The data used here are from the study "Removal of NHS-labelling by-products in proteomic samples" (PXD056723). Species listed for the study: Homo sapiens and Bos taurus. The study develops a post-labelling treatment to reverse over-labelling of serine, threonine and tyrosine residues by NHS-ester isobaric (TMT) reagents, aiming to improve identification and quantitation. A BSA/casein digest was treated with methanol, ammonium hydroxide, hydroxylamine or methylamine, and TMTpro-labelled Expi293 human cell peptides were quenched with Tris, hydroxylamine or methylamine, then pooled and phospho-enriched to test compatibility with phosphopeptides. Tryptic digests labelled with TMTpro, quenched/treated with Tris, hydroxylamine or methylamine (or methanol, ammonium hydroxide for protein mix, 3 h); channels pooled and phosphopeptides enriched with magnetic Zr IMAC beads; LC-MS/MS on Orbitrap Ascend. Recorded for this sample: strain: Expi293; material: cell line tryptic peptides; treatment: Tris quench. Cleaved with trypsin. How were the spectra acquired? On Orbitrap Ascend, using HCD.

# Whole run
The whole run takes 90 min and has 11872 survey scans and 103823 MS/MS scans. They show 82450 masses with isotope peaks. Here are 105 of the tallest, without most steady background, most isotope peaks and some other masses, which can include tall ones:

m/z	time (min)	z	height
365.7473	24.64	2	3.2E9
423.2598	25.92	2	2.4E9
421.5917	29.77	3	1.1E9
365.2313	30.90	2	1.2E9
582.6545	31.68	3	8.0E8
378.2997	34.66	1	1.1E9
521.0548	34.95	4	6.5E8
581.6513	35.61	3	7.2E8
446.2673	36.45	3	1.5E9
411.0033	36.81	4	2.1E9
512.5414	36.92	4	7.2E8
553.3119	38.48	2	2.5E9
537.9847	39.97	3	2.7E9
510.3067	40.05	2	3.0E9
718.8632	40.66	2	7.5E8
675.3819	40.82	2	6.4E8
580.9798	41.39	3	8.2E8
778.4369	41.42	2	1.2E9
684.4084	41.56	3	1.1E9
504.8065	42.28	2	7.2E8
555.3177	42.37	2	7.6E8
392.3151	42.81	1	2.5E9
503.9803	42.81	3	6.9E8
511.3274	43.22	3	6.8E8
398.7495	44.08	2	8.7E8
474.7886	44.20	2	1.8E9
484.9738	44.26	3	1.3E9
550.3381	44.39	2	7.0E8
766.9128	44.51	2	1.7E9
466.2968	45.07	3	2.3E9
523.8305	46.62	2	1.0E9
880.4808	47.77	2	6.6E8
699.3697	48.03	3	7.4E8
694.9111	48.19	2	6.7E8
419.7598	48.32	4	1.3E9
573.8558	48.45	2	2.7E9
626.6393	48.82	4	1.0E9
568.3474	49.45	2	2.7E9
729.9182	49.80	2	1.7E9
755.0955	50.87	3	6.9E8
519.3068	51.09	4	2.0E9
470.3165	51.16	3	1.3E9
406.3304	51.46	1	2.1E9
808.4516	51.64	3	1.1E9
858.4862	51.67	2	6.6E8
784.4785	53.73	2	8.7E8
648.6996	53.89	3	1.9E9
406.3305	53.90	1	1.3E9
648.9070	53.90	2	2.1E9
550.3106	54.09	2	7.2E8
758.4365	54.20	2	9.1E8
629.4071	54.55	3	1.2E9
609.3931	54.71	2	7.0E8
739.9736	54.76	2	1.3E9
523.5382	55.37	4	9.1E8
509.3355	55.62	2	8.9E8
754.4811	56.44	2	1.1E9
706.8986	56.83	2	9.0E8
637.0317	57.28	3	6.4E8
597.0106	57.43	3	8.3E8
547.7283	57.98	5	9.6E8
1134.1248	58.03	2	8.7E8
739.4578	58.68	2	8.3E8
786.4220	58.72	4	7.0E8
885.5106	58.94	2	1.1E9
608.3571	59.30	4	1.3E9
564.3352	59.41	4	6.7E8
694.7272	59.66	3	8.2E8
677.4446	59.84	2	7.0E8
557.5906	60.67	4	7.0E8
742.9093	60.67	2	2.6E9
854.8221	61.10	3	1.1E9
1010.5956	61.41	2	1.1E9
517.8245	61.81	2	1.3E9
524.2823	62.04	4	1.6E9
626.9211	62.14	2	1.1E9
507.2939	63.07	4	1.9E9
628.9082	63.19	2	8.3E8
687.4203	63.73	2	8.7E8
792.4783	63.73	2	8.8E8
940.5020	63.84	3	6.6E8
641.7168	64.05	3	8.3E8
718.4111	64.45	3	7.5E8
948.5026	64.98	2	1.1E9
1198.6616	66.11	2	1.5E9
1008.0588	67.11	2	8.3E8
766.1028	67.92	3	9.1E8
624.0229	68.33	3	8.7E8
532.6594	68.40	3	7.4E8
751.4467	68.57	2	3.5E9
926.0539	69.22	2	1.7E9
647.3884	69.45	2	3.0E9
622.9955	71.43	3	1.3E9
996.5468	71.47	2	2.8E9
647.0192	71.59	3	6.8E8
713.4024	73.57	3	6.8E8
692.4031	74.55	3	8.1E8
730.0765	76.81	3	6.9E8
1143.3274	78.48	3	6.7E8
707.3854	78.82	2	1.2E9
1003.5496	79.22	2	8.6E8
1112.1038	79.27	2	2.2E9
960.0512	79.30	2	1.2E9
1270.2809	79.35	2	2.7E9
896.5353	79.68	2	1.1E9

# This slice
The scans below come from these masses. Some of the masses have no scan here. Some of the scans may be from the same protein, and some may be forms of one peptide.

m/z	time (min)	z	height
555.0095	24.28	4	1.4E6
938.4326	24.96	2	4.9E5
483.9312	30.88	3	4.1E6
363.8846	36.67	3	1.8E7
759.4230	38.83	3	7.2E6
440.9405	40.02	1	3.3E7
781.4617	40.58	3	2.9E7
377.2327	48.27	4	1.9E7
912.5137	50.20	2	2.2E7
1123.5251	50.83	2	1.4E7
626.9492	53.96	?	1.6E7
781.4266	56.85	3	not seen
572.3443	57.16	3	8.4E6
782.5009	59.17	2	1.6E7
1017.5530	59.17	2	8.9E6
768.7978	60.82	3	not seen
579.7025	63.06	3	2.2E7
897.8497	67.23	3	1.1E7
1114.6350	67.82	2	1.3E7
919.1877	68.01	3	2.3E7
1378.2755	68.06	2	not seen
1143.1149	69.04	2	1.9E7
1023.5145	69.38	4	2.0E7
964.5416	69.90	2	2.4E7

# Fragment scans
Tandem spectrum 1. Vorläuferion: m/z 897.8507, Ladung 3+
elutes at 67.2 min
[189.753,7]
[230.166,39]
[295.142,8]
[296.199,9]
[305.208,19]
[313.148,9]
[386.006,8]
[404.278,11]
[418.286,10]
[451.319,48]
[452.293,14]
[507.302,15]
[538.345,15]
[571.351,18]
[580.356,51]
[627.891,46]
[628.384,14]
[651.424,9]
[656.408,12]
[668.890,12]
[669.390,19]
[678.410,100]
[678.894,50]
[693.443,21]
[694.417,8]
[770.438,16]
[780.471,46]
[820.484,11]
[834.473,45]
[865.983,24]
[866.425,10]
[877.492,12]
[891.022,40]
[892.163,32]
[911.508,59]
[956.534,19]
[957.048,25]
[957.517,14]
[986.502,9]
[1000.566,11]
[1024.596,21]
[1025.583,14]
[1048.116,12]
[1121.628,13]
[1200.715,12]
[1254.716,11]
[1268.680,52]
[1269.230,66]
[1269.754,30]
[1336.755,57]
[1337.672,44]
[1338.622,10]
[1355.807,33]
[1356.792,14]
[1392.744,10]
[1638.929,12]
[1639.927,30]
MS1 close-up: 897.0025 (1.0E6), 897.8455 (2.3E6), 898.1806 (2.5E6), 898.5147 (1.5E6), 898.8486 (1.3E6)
Peptide call: (+304.21)-FK(+304.21)EQLTPSQIMSLEK(+304.21) - 0.99
Peak labels:
m/z 451.319: y1
m/z 580.356: y2
m/z 693.443: y3
m/z 780.471: y4
m/z 911.508: y5
m/z 1024.596: y6
m/z 1336.755: y9
m/z 668.890: y9²⁺
m/z 571.351: b4²⁺
m/z 627.891: b5²⁺
m/z 1355.807: b6
m/z 678.410: b6²⁺
m/z 770.438: b8²⁺
m/z 834.473: b9²⁺
m/z 891.022: b10²⁺
m/z 956.534: b11²⁺
m/z 669.390: b6-H2O²⁺
m/z 892.163: p-NH3³⁺
m/z 313.148: int. PSQ

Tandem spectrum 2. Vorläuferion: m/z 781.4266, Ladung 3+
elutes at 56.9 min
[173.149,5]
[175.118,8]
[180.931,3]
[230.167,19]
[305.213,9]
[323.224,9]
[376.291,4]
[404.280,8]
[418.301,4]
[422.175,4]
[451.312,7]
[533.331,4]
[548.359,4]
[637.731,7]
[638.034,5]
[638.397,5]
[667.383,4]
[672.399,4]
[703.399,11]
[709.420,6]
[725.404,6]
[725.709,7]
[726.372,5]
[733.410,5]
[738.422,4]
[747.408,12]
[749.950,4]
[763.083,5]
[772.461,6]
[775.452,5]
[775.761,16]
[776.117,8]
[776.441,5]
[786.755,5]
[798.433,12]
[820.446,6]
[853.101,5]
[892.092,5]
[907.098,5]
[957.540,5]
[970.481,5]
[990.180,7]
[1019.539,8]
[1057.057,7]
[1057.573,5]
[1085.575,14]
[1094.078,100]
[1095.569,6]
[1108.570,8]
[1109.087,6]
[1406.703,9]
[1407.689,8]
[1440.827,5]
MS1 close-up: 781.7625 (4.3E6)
Peptide call: (+304.21)-VEVDMEK(+304.21)AESLQVTR - 0.90
Peak labels:
m/z 175.118: y1
m/z 703.399: y6
m/z 798.433: y11²⁺
m/z 404.280: b1
m/z 533.331: b2
m/z 747.408: b4
m/z 820.446: b9²⁺
m/z 376.291: a1
m/z 775.761: p-NH3³⁺
m/z 305.213: intact tag

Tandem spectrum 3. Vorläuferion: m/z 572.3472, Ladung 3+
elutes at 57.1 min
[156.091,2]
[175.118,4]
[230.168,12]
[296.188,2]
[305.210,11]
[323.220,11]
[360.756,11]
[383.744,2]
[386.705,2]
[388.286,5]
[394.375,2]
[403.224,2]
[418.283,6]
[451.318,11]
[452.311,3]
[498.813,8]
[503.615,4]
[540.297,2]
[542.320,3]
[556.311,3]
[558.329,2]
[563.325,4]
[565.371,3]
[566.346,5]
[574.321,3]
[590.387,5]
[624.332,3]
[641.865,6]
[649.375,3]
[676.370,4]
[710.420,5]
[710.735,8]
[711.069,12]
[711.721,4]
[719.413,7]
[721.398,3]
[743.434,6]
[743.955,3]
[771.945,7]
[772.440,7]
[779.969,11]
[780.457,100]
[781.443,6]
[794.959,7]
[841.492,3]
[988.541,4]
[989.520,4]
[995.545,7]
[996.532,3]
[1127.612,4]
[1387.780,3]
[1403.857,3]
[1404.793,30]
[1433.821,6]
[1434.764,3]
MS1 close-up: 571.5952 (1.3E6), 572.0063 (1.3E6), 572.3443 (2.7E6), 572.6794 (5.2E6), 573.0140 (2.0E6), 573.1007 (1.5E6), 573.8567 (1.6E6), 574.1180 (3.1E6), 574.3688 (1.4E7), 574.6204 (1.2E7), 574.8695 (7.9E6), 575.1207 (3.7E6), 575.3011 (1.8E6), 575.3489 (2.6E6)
Peptide call: (+304.21)-LATEFELRK(+304.21) - 0.95
Peak labels:
m/z 451.318: y1
m/z 360.756: y3²⁺
m/z 498.813: y5²⁺
m/z 563.325: y6²⁺
m/z 649.375: y8²⁺
m/z 590.387: b3
m/z 719.413: b4
m/z 995.545: b6
m/z 566.346: p-H2O³⁺

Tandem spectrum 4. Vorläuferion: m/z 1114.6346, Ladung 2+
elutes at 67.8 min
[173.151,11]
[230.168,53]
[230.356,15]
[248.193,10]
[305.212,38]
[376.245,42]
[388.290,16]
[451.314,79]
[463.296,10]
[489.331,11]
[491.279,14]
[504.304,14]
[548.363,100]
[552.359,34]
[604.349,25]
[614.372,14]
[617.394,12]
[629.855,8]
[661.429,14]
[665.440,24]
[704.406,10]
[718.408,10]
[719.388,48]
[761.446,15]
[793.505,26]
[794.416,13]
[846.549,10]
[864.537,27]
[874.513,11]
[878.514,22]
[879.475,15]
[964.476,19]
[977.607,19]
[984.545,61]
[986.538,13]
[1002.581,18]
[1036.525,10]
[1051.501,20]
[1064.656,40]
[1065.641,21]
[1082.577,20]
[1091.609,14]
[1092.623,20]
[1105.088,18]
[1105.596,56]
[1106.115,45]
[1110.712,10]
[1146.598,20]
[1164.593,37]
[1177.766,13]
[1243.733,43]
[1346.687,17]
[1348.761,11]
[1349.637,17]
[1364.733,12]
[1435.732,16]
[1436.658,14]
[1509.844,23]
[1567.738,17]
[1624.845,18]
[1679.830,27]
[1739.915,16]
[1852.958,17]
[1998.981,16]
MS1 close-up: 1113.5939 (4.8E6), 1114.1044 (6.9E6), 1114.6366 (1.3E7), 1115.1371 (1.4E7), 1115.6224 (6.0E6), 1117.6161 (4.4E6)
Peptide call: (+304.21)-AIDDSSASISLAQLTK(+304.21) - 0.90
Peak labels:
m/z 451.314: y1
m/z 552.359: y2
m/z 665.440: y3
m/z 793.505: y4
m/z 864.537: y5
m/z 977.607: y6
m/z 1064.656: y7
m/z 1509.844: y12
m/z 1739.915: y14
m/z 376.245: b1
m/z 489.331: b2
m/z 604.349: b3
m/z 719.388: b4
m/z 964.476: b7
m/z 1051.501: b8
m/z 1164.593: b9
m/z 1364.733: b11
m/z 1435.732: b12
m/z 846.549: y5-H2O
m/z 1146.598: b9-H2O
m/z 1346.687: b11-H2O
m/z 1105.596: p-H2O²⁺
m/z 1106.115: p-NH3²⁺
m/z 305.212: intact tag

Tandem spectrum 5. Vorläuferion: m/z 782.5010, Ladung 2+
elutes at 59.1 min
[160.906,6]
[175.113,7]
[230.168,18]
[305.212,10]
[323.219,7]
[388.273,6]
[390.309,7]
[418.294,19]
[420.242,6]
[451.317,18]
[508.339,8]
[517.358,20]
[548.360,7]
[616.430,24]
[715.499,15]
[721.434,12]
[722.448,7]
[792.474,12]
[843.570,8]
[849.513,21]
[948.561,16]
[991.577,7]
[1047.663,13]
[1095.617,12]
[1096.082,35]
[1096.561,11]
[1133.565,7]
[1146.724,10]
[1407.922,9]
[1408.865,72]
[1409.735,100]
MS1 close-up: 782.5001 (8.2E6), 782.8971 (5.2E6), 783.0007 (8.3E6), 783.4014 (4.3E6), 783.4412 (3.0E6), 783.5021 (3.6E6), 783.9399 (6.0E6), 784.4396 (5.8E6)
Peptide call: (+304.21)-LVVVGAGGVGK(+304.21) - 0.99
Peak labels:
m/z 451.317: y1
m/z 508.339: y2
m/z 721.434: y5
m/z 792.474: y6
m/z 849.513: y7
m/z 948.561: y8
m/z 1047.663: y9
m/z 1146.724: y10
m/z 418.294: b1
m/z 517.358: b2
m/z 616.430: b3
m/z 715.499: b4
m/z 843.570: b6
m/z 390.309: a1
m/z 305.212: intact tag

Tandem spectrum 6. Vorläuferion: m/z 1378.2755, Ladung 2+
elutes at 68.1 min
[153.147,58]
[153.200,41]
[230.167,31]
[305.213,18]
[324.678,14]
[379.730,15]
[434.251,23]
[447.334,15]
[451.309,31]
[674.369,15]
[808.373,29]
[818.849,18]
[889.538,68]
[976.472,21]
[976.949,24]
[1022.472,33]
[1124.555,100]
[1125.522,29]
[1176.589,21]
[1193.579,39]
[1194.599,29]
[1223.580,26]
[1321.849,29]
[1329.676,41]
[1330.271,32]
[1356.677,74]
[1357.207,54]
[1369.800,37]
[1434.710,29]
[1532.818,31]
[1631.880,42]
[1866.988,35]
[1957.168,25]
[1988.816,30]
Peptide call: (+304.21)-EMQDVDLAEVK(+304.21)PLVEK(+304.21) - 0.90
Peak labels:
m/z 451.309: y1
m/z 1321.849: y6
m/z 434.251: b1
m/z 808.373: b4
m/z 1022.472: b6
m/z 1434.710: b10
m/z 1866.988: b11
m/z 305.213: intact tag

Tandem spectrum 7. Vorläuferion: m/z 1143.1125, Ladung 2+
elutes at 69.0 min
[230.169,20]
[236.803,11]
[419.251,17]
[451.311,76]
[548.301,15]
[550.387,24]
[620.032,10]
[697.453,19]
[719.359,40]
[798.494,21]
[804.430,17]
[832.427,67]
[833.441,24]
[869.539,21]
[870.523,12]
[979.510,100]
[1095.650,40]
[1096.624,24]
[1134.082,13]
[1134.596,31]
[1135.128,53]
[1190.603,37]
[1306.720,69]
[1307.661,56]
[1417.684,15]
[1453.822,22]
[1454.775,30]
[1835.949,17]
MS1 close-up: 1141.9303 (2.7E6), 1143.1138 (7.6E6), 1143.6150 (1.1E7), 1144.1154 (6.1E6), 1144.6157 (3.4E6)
Peptide call: (+304.21)-NEGNIFPNPEATFVK(+304.21) - 0.99
Peak labels:
m/z 451.311: y1
m/z 550.387: y2
m/z 697.453: y3
m/z 798.494: y4
m/z 869.539: y5
m/z 1095.650: y7
m/z 1306.720: y9
m/z 1453.822: y10
m/z 419.251: b1
m/z 548.301: b2
m/z 719.359: b4
m/z 832.427: b5
m/z 979.510: b6
m/z 1190.603: b8
m/z 1134.596: p-NH3²⁺

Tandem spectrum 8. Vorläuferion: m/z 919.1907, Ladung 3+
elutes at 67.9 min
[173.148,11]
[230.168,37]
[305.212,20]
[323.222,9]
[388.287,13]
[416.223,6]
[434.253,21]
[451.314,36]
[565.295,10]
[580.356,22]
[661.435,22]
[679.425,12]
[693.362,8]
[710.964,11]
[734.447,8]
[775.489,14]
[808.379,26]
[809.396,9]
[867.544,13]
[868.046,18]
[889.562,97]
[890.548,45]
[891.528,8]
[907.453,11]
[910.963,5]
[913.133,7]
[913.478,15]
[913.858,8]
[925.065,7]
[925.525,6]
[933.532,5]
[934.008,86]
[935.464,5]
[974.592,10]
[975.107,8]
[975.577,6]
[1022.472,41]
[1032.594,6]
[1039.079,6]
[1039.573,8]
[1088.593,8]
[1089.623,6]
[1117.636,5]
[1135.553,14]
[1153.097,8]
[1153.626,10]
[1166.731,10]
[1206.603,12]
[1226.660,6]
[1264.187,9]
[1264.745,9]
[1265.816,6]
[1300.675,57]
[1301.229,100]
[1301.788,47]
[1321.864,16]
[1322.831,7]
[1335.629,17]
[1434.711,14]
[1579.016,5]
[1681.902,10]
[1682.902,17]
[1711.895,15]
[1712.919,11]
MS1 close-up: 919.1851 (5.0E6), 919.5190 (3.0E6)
The same neutral mass as scan 6, at another charge and at about the same time. Shared peaks include that scan's b1, b4, b6, b10, y1 and y6.
Peptide call: (+304.21)-EMQDVDLAEVK(+304.21)PLVEK(+304.21) - 0.99
Peak labels:
m/z 451.314: y1
m/z 580.356: y2
m/z 679.425: y3
m/z 889.562: y5
m/z 1321.864: y6
m/z 661.435: y6²⁺
m/z 710.964: y7²⁺
m/z 775.489: y8²⁺
m/z 867.544: y10²⁺
m/z 925.065: y11²⁺
m/z 974.592: y12²⁺
m/z 434.253: b1
m/z 565.295: b2
m/z 693.362: b3
m/z 808.379: b4
m/z 907.453: b5
m/z 1022.472: b6
m/z 1135.553: b7
m/z 1206.603: b8
m/z 1335.629: b9
m/z 1434.711: b10
m/z 934.008: b11²⁺
m/z 1039.079: b13²⁺
m/z 1088.593: b14²⁺
m/z 305.212: intact tag
m/z 868.046: y10²⁺ iso1
m/z 1039.573: b13²⁺ iso1

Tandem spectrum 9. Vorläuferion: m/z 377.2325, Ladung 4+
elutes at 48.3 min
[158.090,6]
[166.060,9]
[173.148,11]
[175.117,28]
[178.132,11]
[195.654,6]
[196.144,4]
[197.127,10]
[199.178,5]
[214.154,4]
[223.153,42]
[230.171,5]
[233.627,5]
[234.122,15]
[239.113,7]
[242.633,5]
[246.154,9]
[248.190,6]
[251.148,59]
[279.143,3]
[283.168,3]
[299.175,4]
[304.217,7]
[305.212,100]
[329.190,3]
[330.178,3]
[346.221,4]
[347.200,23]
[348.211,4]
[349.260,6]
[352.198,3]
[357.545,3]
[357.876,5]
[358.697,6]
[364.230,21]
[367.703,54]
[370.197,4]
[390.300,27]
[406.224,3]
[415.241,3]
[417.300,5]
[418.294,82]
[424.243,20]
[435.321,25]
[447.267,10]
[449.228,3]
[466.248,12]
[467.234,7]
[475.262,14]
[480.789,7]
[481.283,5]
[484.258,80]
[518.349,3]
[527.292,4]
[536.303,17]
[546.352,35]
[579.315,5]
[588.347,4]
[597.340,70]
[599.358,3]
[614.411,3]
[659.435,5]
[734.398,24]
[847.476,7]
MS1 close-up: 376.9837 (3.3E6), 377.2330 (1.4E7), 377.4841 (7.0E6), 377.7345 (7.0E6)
Peptide call: (+304.21)-LQILHIHTAR - 0.99
Peak labels:
m/z 175.117: y1
m/z 246.154: y2
m/z 347.200: y3
m/z 484.258: y4
m/z 242.633: y4²⁺
m/z 597.340: y5
m/z 299.175: y5²⁺
m/z 734.398: y6
m/z 367.703: y6²⁺
m/z 847.476: y7
m/z 424.243: y7²⁺
m/z 283.168: y7³⁺
m/z 480.789: y8²⁺
m/z 418.294: b1
m/z 546.352: b2
m/z 659.435: b3
m/z 158.090: y1-NH3
m/z 329.190: y3-H2O
m/z 330.178: y3-NH3
m/z 466.248: y4-H2O
m/z 467.234: y4-NH3
m/z 233.627: y4-H2O²⁺
m/z 234.122: y4-NH3²⁺
m/z 358.697: y6-H2O²⁺
m/z 415.241: y7-H2O²⁺
m/z 536.303: y9-NH3²⁺
m/z 390.300: a1
m/z 223.153: int. LH-CO
m/z 239.113: int. HT
m/z 251.148: int. LH
m/z 364.230: int. ILH
m/z 305.212: intact tag

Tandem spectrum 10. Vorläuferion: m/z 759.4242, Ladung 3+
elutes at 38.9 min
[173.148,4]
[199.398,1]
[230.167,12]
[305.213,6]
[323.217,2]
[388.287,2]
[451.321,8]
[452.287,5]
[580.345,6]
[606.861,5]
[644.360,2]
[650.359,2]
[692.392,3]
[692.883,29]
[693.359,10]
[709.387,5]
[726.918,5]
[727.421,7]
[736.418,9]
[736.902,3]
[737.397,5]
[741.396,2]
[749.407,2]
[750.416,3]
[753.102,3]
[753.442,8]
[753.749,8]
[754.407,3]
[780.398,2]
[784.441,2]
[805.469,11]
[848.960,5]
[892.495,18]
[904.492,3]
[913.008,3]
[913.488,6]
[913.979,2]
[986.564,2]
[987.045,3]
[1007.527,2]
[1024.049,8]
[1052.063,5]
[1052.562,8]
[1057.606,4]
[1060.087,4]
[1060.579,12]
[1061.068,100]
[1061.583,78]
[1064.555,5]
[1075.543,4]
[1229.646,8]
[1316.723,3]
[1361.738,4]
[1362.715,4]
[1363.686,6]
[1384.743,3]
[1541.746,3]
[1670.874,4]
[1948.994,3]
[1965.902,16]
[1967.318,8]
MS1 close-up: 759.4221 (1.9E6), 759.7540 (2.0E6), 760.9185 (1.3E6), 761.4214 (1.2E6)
Peptide call: (+304.21)-FQEAK(+304.21)GDSPQEK(+304.21) - 0.99
Peak labels:
m/z 451.321: y1
m/z 805.469: y4
m/z 892.495: y5
m/z 1007.527: y6
m/z 1064.555: y7
m/z 784.441: y9²⁺
m/z 913.008: y11²⁺
m/z 452.287: b1
m/z 580.345: b2
m/z 709.387: b3
m/z 606.861: b5²⁺
m/z 692.883: b7²⁺
m/z 736.418: b8²⁺
m/z 848.960: b10²⁺
m/z 913.488: b11²⁺
m/z 904.492: b11-H2O²⁺
m/z 753.749: p-NH3³⁺
m/z 692.392: int. K(+304.21)GDS
m/z 305.213: intact tag

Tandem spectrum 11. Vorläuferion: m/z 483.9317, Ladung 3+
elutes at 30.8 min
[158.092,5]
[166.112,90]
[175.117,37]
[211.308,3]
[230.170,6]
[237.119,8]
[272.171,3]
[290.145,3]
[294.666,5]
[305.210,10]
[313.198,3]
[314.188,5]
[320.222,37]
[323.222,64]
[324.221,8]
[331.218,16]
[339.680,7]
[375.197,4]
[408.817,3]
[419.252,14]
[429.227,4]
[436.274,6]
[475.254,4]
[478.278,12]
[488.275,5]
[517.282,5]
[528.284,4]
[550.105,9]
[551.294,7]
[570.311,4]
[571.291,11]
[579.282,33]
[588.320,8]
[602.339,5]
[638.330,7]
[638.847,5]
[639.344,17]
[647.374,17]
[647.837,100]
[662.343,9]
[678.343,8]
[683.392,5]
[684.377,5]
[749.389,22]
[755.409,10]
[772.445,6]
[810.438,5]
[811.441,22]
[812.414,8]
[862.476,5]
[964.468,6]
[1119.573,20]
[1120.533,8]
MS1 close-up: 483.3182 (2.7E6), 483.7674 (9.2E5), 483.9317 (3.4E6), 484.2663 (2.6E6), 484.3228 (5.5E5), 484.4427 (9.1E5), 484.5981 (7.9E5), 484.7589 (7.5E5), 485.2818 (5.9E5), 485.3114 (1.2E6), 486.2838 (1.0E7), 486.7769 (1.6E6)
Peptide call: (+304.21)-NC(+57.02)VAIAADRR - 0.99
Peak labels:
m/z 175.117: y1
m/z 331.218: y2
m/z 166.112: y2²⁺
m/z 517.282: y4
m/z 588.320: y5
m/z 294.666: y5²⁺
m/z 772.445: y7
m/z 419.252: b1
m/z 579.282: b2
m/z 678.343: b3
m/z 749.389: b4
m/z 862.476: b5
m/z 1119.573: b8
m/z 638.330: b9²⁺
m/z 158.092: y1-NH3
m/z 314.188: y2-NH3
m/z 429.227: y3-NH3
m/z 570.311: y5-H2O
m/z 571.291: y5-NH3
m/z 683.392: y6-H2O
m/z 684.377: y6-NH3
m/z 755.409: y7-NH3
m/z 551.294: a2
m/z 305.210: intact tag

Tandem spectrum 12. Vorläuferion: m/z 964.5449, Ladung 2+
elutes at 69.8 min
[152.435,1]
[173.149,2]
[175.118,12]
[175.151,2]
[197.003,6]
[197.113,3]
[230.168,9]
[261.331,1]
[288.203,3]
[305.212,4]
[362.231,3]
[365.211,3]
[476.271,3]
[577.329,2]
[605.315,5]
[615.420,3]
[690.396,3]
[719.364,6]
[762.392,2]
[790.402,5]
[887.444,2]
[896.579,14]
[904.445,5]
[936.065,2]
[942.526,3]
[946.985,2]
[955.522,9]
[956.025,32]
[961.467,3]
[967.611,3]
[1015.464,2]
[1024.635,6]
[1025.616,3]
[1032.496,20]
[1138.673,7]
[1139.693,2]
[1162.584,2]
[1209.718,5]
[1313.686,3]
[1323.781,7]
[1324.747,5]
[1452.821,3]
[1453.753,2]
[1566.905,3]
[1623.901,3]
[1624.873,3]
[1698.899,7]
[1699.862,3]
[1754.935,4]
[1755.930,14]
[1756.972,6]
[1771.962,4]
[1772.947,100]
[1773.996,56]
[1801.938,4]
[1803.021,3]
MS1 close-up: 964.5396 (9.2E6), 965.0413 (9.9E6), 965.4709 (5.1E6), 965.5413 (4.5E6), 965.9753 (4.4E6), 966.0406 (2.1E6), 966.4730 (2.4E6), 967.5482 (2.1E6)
Peptide call: (+304.21)-GNENANGAPAITLLIR - 0.99
Peak labels:
m/z 175.118: y1
m/z 288.203: y2
m/z 615.420: y5
m/z 896.579: y8
m/z 967.611: y9
m/z 1024.635: y10
m/z 1138.673: y11
m/z 1209.718: y12
m/z 1323.781: y13
m/z 1452.821: y14
m/z 362.231: b1
m/z 476.271: b2
m/z 605.315: b3
m/z 719.364: b4
m/z 790.402: b5
m/z 904.445: b6
m/z 961.467: b7
m/z 1032.496: b8
m/z 1313.686: b11
m/z 1015.464: b8-NH3
m/z 577.329: a3
m/z 955.522: p-H2O²⁺
m/z 956.025: p-NH3²⁺
m/z 305.212: intact tag

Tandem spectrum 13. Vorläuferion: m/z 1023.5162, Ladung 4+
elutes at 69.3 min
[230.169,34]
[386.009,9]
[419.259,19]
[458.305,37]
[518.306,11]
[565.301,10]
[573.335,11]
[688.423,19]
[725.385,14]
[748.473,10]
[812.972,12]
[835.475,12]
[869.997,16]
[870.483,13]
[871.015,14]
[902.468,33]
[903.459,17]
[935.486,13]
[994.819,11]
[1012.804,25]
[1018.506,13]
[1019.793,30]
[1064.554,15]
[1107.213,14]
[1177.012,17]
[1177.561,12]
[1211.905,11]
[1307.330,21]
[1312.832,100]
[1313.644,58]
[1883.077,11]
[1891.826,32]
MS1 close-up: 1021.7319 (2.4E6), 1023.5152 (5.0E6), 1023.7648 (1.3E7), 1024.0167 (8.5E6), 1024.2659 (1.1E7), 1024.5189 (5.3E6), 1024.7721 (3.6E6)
Peptide call: (+304.21)-NVGIFLK(+304.21)NEDEEEEEEEK(+304.21)DEAEDLLGR - 0.90
Peak labels:
m/z 458.305: y4
m/z 573.335: y5
m/z 902.468: y8
m/z 725.385: y10²⁺
m/z 419.259: b1
m/z 688.423: b4
m/z 869.997: b10²⁺
m/z 1211.905: b23³⁺

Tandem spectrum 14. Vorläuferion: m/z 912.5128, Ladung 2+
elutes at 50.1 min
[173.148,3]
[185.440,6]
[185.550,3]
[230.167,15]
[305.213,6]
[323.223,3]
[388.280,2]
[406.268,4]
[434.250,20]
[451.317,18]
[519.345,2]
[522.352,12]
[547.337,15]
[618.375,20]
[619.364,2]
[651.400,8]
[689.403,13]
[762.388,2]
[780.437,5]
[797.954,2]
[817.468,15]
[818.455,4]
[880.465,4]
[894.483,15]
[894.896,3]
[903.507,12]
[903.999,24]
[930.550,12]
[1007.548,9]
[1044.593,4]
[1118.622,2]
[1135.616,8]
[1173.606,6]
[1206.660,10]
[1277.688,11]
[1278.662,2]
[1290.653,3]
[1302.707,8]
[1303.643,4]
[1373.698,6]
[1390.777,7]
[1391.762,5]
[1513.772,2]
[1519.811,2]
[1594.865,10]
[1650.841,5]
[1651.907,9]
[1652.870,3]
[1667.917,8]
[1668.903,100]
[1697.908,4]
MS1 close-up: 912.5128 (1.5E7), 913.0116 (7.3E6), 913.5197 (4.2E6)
Peptide call: (+304.21)-ELAAQLNEEAK(+304.21) - 0.99
Peak labels:
m/z 451.317: y1
m/z 522.352: y2
m/z 651.400: y3
m/z 780.437: y4
m/z 894.483: y5
m/z 1007.548: y6
m/z 1135.616: y7
m/z 1206.660: y8
m/z 1277.688: y9
m/z 1390.777: y10
m/z 434.250: b1
m/z 547.337: b2
m/z 618.375: b3
m/z 689.403: b4
m/z 817.468: b5
m/z 930.550: b6
m/z 1044.593: b7
m/z 1373.698: b10
m/z 519.345: a2
m/z 903.507: p-H2O²⁺
m/z 903.999: p-NH3²⁺
m/z 305.213: intact tag

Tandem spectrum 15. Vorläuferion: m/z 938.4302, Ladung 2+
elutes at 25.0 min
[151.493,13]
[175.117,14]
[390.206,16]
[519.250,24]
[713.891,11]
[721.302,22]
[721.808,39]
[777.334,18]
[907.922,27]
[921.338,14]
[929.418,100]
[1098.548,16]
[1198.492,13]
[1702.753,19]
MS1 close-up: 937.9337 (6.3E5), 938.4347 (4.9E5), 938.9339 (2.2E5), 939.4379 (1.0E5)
Peptide call: (+304.21)-ESRYEEEEEQSR as its M+1 isotope - 0.99
Peak labels:
m/z 175.117: y1
m/z 390.206: y3
m/z 519.250: y4
m/z 777.334: y6
m/z 1198.492: y9
m/z 721.302: y11²⁺
m/z 1098.548: b6
m/z 929.418: p-NH3²⁺
m/z 721.808: y11²⁺ iso1

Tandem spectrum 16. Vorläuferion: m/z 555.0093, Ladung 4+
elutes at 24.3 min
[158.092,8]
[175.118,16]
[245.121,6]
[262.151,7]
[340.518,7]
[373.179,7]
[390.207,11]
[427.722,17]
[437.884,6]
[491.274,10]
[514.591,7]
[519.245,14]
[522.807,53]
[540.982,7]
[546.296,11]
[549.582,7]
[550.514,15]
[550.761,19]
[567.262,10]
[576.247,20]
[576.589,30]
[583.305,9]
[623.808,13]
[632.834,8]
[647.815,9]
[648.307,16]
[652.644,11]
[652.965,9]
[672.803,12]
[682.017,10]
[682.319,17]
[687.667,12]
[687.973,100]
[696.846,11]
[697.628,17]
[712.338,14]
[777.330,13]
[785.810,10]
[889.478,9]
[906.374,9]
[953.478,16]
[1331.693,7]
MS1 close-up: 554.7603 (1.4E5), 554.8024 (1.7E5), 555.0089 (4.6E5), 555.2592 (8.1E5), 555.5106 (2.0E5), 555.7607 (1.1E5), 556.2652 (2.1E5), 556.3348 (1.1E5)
Peptide call: (+304.21)-ADRESRYEEEEEQSR - 0.99
Peak labels:
m/z 175.118: y1
m/z 262.151: y2
m/z 390.207: y3
m/z 519.245: y4
m/z 648.307: y5
m/z 777.330: y6
m/z 906.374: y7
m/z 576.247: y13³⁺
m/z 491.274: b2
m/z 340.518: b6³⁺
m/z 437.884: b8³⁺
m/z 652.644: b13³⁺
m/z 158.092: y1-NH3
m/z 245.121: y2-NH3
m/z 373.179: y3-NH3
m/z 583.305: b7-NH3²⁺
m/z 647.815: b8-NH3²⁺
m/z 712.338: b9-NH3²⁺
m/z 550.514: p-H2O⁴⁺
m/z 550.761: p-NH3⁴⁺

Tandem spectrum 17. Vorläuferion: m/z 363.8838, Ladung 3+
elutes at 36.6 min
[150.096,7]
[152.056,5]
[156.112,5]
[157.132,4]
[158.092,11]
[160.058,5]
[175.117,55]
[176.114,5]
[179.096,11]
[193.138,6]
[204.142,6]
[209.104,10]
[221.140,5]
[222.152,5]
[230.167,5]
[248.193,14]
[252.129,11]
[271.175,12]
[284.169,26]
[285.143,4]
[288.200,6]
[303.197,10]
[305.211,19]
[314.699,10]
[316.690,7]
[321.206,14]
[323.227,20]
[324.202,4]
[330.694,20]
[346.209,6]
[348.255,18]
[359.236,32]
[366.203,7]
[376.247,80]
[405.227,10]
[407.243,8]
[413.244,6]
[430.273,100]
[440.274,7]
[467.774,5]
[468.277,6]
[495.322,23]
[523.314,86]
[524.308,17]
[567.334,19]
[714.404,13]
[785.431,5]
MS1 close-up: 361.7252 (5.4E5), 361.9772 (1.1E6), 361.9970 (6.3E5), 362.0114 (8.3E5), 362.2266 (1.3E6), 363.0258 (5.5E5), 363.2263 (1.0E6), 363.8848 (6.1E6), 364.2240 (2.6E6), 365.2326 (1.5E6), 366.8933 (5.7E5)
Peptide call: (+304.21)-AFHAALR - 0.99
Peak labels:
m/z 175.117: y1
m/z 288.200: y2
m/z 359.236: y3
m/z 430.273: y4
m/z 567.334: y5
m/z 284.169: y5²⁺
m/z 714.404: y6
m/z 376.247: b1
m/z 523.314: b2
m/z 330.694: b3²⁺
m/z 366.203: b4²⁺
m/z 158.092: y1-NH3
m/z 271.175: y2-NH3
m/z 413.244: y4-NH3
m/z 348.255: a1
m/z 495.322: a2
m/z 305.211: intact tag

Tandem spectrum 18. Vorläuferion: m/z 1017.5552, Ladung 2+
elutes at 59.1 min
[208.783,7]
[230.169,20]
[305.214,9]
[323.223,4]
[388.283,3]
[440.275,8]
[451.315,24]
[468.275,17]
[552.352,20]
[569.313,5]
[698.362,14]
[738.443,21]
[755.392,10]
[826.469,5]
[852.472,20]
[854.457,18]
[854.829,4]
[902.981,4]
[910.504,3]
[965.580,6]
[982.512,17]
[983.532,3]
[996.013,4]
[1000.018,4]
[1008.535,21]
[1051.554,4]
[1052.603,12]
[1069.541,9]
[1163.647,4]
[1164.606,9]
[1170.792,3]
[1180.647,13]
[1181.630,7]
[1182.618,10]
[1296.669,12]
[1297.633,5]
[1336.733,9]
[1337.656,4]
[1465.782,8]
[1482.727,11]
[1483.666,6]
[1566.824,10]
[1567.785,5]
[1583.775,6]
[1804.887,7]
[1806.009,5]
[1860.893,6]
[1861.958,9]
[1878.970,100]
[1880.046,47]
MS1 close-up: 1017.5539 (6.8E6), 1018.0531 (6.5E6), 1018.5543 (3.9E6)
Peptide call: (+304.21)-YTEGVQSLNWTK(+304.21) - 0.99
Peak labels:
m/z 451.315: y1
m/z 738.443: y3
m/z 852.472: y4
m/z 965.580: y5
m/z 1052.603: y6
m/z 1180.647: y7
m/z 1336.733: y9
m/z 1465.782: y10
m/z 1566.824: y11
m/z 468.275: b1
m/z 569.313: b2
m/z 698.362: b3
m/z 755.392: b4
m/z 854.457: b5
m/z 982.512: b6
m/z 1069.541: b7
m/z 1182.618: b8
m/z 1296.669: b9
m/z 1482.727: b10
m/z 1583.775: b11
m/z 1163.647: y7-NH3
m/z 1051.554: b7-H2O
m/z 1164.606: b8-H2O
m/z 440.275: a1
m/z 1008.535: p-H2O²⁺
m/z 305.214: intact tag

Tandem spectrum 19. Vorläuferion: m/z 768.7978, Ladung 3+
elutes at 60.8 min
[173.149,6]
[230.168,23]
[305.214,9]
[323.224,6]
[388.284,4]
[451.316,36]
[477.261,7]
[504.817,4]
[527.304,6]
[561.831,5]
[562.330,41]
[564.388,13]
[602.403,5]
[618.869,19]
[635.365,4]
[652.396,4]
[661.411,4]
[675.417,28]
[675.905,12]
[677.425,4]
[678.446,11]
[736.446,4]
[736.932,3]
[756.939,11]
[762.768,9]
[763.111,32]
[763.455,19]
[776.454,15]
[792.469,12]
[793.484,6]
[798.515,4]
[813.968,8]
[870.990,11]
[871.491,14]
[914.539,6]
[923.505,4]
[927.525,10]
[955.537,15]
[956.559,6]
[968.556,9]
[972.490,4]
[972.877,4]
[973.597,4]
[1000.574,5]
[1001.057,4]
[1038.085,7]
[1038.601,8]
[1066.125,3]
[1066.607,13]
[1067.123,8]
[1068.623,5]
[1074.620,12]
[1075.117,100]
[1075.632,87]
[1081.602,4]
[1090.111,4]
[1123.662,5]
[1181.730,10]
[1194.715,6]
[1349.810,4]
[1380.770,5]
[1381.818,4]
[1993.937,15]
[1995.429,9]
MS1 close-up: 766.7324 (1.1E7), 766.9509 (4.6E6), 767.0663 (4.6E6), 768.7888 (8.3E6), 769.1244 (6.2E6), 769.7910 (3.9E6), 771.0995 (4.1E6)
Peptide call: (+304.21)-GDK(+304.21)VDILYNNIK(+304.21) - 0.90
Peak labels:
m/z 451.316: y1
m/z 678.446: y3
m/z 792.469: y4
m/z 955.537: y5
m/z 1068.623: y6
m/z 1181.730: y7
m/z 914.539: y10²⁺
m/z 477.261: b2
m/z 504.817: b4²⁺
m/z 1123.662: b5
m/z 562.330: b5²⁺
m/z 618.869: b6²⁺
m/z 1349.810: b7
m/z 675.417: b7²⁺
m/z 756.939: b8²⁺
m/z 813.968: b9²⁺
m/z 870.990: b10²⁺
m/z 927.525: b11²⁺
m/z 661.411: y3-NH3
m/z 763.111: p-NH3³⁺
m/z 305.214: intact tag
m/z 871.491: b10²⁺ iso1

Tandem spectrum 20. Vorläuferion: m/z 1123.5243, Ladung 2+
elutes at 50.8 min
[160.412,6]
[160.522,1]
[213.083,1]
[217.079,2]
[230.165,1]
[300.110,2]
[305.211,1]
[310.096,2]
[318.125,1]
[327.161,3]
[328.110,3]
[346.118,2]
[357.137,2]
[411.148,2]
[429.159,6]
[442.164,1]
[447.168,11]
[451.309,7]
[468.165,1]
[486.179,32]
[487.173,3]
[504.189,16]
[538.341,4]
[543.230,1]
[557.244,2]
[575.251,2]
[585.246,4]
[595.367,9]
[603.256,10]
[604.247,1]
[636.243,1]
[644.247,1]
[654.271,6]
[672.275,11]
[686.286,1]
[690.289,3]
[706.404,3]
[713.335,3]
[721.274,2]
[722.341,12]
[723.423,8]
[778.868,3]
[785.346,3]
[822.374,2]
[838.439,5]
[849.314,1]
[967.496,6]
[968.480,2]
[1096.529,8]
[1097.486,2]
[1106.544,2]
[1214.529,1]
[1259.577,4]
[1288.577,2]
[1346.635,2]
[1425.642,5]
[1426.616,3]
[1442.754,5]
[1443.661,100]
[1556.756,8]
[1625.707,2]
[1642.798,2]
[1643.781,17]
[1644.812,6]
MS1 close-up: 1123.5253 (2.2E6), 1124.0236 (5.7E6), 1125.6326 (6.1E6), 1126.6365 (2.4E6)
Peptide call: (+42.01)-STDTGVSLPSYEEDQGSK(+304.21) - 0.99
Peak labels:
m/z 451.309: y1
m/z 538.341: y2
m/z 595.367: y3
m/z 723.423: y4
m/z 838.439: y5
m/z 967.496: y6
m/z 1096.529: y7
m/z 1259.577: y8
m/z 1346.635: y9
m/z 1443.661: y10
m/z 722.341: y10²⁺
m/z 1556.756: y11
m/z 778.868: y11²⁺
m/z 1643.781: y12
m/z 346.118: b3
m/z 447.168: b4
m/z 504.189: b5
m/z 603.256: b6
m/z 690.289: b7
m/z 706.404: y4-NH3
m/z 1425.642: y10-H2O
m/z 713.335: y10-H2O²⁺
m/z 213.083: b2-H2O
m/z 328.110: b3-H2O
m/z 429.159: b4-H2O
m/z 486.179: b5-H2O
m/z 585.246: b6-H2O
m/z 672.275: b7-H2O
m/z 785.346: b8-H2O
m/z 318.125: a3
m/z 217.079: int. TD
m/z 305.211: intact tag

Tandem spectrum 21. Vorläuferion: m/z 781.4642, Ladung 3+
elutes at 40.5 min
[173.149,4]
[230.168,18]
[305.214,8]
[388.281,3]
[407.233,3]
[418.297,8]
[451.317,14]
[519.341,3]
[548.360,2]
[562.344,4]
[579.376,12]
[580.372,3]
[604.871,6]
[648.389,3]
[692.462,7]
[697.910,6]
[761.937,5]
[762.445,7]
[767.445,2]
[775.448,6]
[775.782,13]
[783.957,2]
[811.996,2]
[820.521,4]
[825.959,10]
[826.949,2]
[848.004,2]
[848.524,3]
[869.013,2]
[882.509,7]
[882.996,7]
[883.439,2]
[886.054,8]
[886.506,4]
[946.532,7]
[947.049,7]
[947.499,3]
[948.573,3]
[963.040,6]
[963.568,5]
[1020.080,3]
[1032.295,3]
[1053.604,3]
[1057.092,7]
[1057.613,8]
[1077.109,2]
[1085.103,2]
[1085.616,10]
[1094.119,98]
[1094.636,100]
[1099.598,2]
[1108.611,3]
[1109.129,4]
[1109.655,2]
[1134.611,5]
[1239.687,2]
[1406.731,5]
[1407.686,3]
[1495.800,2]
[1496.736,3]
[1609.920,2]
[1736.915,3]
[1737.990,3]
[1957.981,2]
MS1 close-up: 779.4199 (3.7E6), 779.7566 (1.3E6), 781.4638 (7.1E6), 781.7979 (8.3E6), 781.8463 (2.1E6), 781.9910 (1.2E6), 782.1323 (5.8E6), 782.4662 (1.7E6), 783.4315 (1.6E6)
Peptide call: (+304.21)-LTEQK(+304.21)GEQQIQK(+304.21) - 0.99
Peak labels:
m/z 451.317: y1
m/z 579.376: y2
m/z 692.462: y3
m/z 820.521: y4
m/z 948.573: y5
m/z 848.004: y9²⁺
m/z 963.040: y11²⁺
m/z 418.297: b1
m/z 519.341: b2
m/z 648.389: b3
m/z 604.871: b5²⁺
m/z 697.910: b7²⁺
m/z 761.937: b8²⁺
m/z 825.959: b9²⁺
m/z 882.509: b10²⁺
m/z 946.532: b11²⁺
m/z 562.344: y2-NH3
m/z 775.448: p-H2O³⁺
m/z 775.782: p-NH3³⁺
m/z 305.214: intact tag
m/z 762.445: b8²⁺ iso1

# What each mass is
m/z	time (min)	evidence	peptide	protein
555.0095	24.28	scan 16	(+304.21)-ADRESRYEEEEEQSR	SUPT16H
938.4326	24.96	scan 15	(+304.21)-ESRYEEEEEQSR as its M+1 isotope	SUPT16H
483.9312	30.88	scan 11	(+304.21)-NC(+57.02)VAIAADRR	PSMB3
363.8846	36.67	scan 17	(+304.21)-AFHAALR	ARPC5L
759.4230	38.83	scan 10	(+304.21)-FQEAK(+304.21)GDSPQEK(+304.21)	TFAM
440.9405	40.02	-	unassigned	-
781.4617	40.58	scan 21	(+304.21)-LTEQK(+304.21)GEQQIQK(+304.21)	SUPT16H
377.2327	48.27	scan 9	(+304.21)-LQILHIHTAR	NSF
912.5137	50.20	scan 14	(+304.21)-ELAAQLNEEAK(+304.21)	SUPT16H
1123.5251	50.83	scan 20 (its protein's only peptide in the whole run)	(+42.01)-STDTGVSLPSYEEDQGSK(+304.21)	HIGD1A (rests on one peptide)
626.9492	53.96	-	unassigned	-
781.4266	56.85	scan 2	(+304.21)-VEVDMEK(+304.21)AESLQVTR	NSF
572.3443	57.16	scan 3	(+304.21)-LATEFELRK(+304.21)	CNOT1
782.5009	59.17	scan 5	(+304.21)-LVVVGAGGVGK(+304.21)	NRAS (or a close relative)
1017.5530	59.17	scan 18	(+304.21)-YTEGVQSLNWTK(+304.21)	SUPT16H
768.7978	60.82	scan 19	(+304.21)-GDK(+304.21)VDILYNNIK(+304.21)	SUPT16H
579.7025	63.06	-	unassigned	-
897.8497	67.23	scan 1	(+304.21)-FK(+304.21)EQLTPSQIMSLEK(+304.21)	TFAM
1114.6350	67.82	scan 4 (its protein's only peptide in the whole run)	(+304.21)-AIDDSSASISLAQLTK(+304.21)	RBBP6 (rests on one peptide)
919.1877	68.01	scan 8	(+304.21)-EMQDVDLAEVK(+304.21)PLVEK(+304.21)	NDRG1
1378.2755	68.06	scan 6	(+304.21)-EMQDVDLAEVK(+304.21)PLVEK(+304.21)	NDRG1
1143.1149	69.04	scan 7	(+304.21)-NEGNIFPNPEATFVK(+304.21)	SUPT16H
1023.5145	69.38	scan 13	(+304.21)-NVGIFLK(+304.21)NEDEEEEEEEK(+304.21)DEAEDLLGR	SUPT16H
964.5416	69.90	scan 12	(+304.21)-GNENANGAPAITLLIR	SUPT16H

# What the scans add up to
- Scans 1 and 10: 2 peptides of Transcription factor A, mitochondrial (TFAM, Q00059). These scans cover residues 117-131 and 170-181 of its 246 residues.
- Scans 2 and 9: 2 peptides of Vesicle-fusing ATPase (NSF, P46459). These scans cover residues 404-413 and 463-477 of its 744 residues.
- Scans 7, 12, 13, 14, 15, 16, 18, 19 and 21: 9 peptides of FACT complex subunit SPT16 (SUPT16H, Q9Y5B9). These scans cover residues 93-108, 427-453, 480-490, 493-504, 582-596, 694-705, 893-904 and 1000-1014 of its 1047 residues.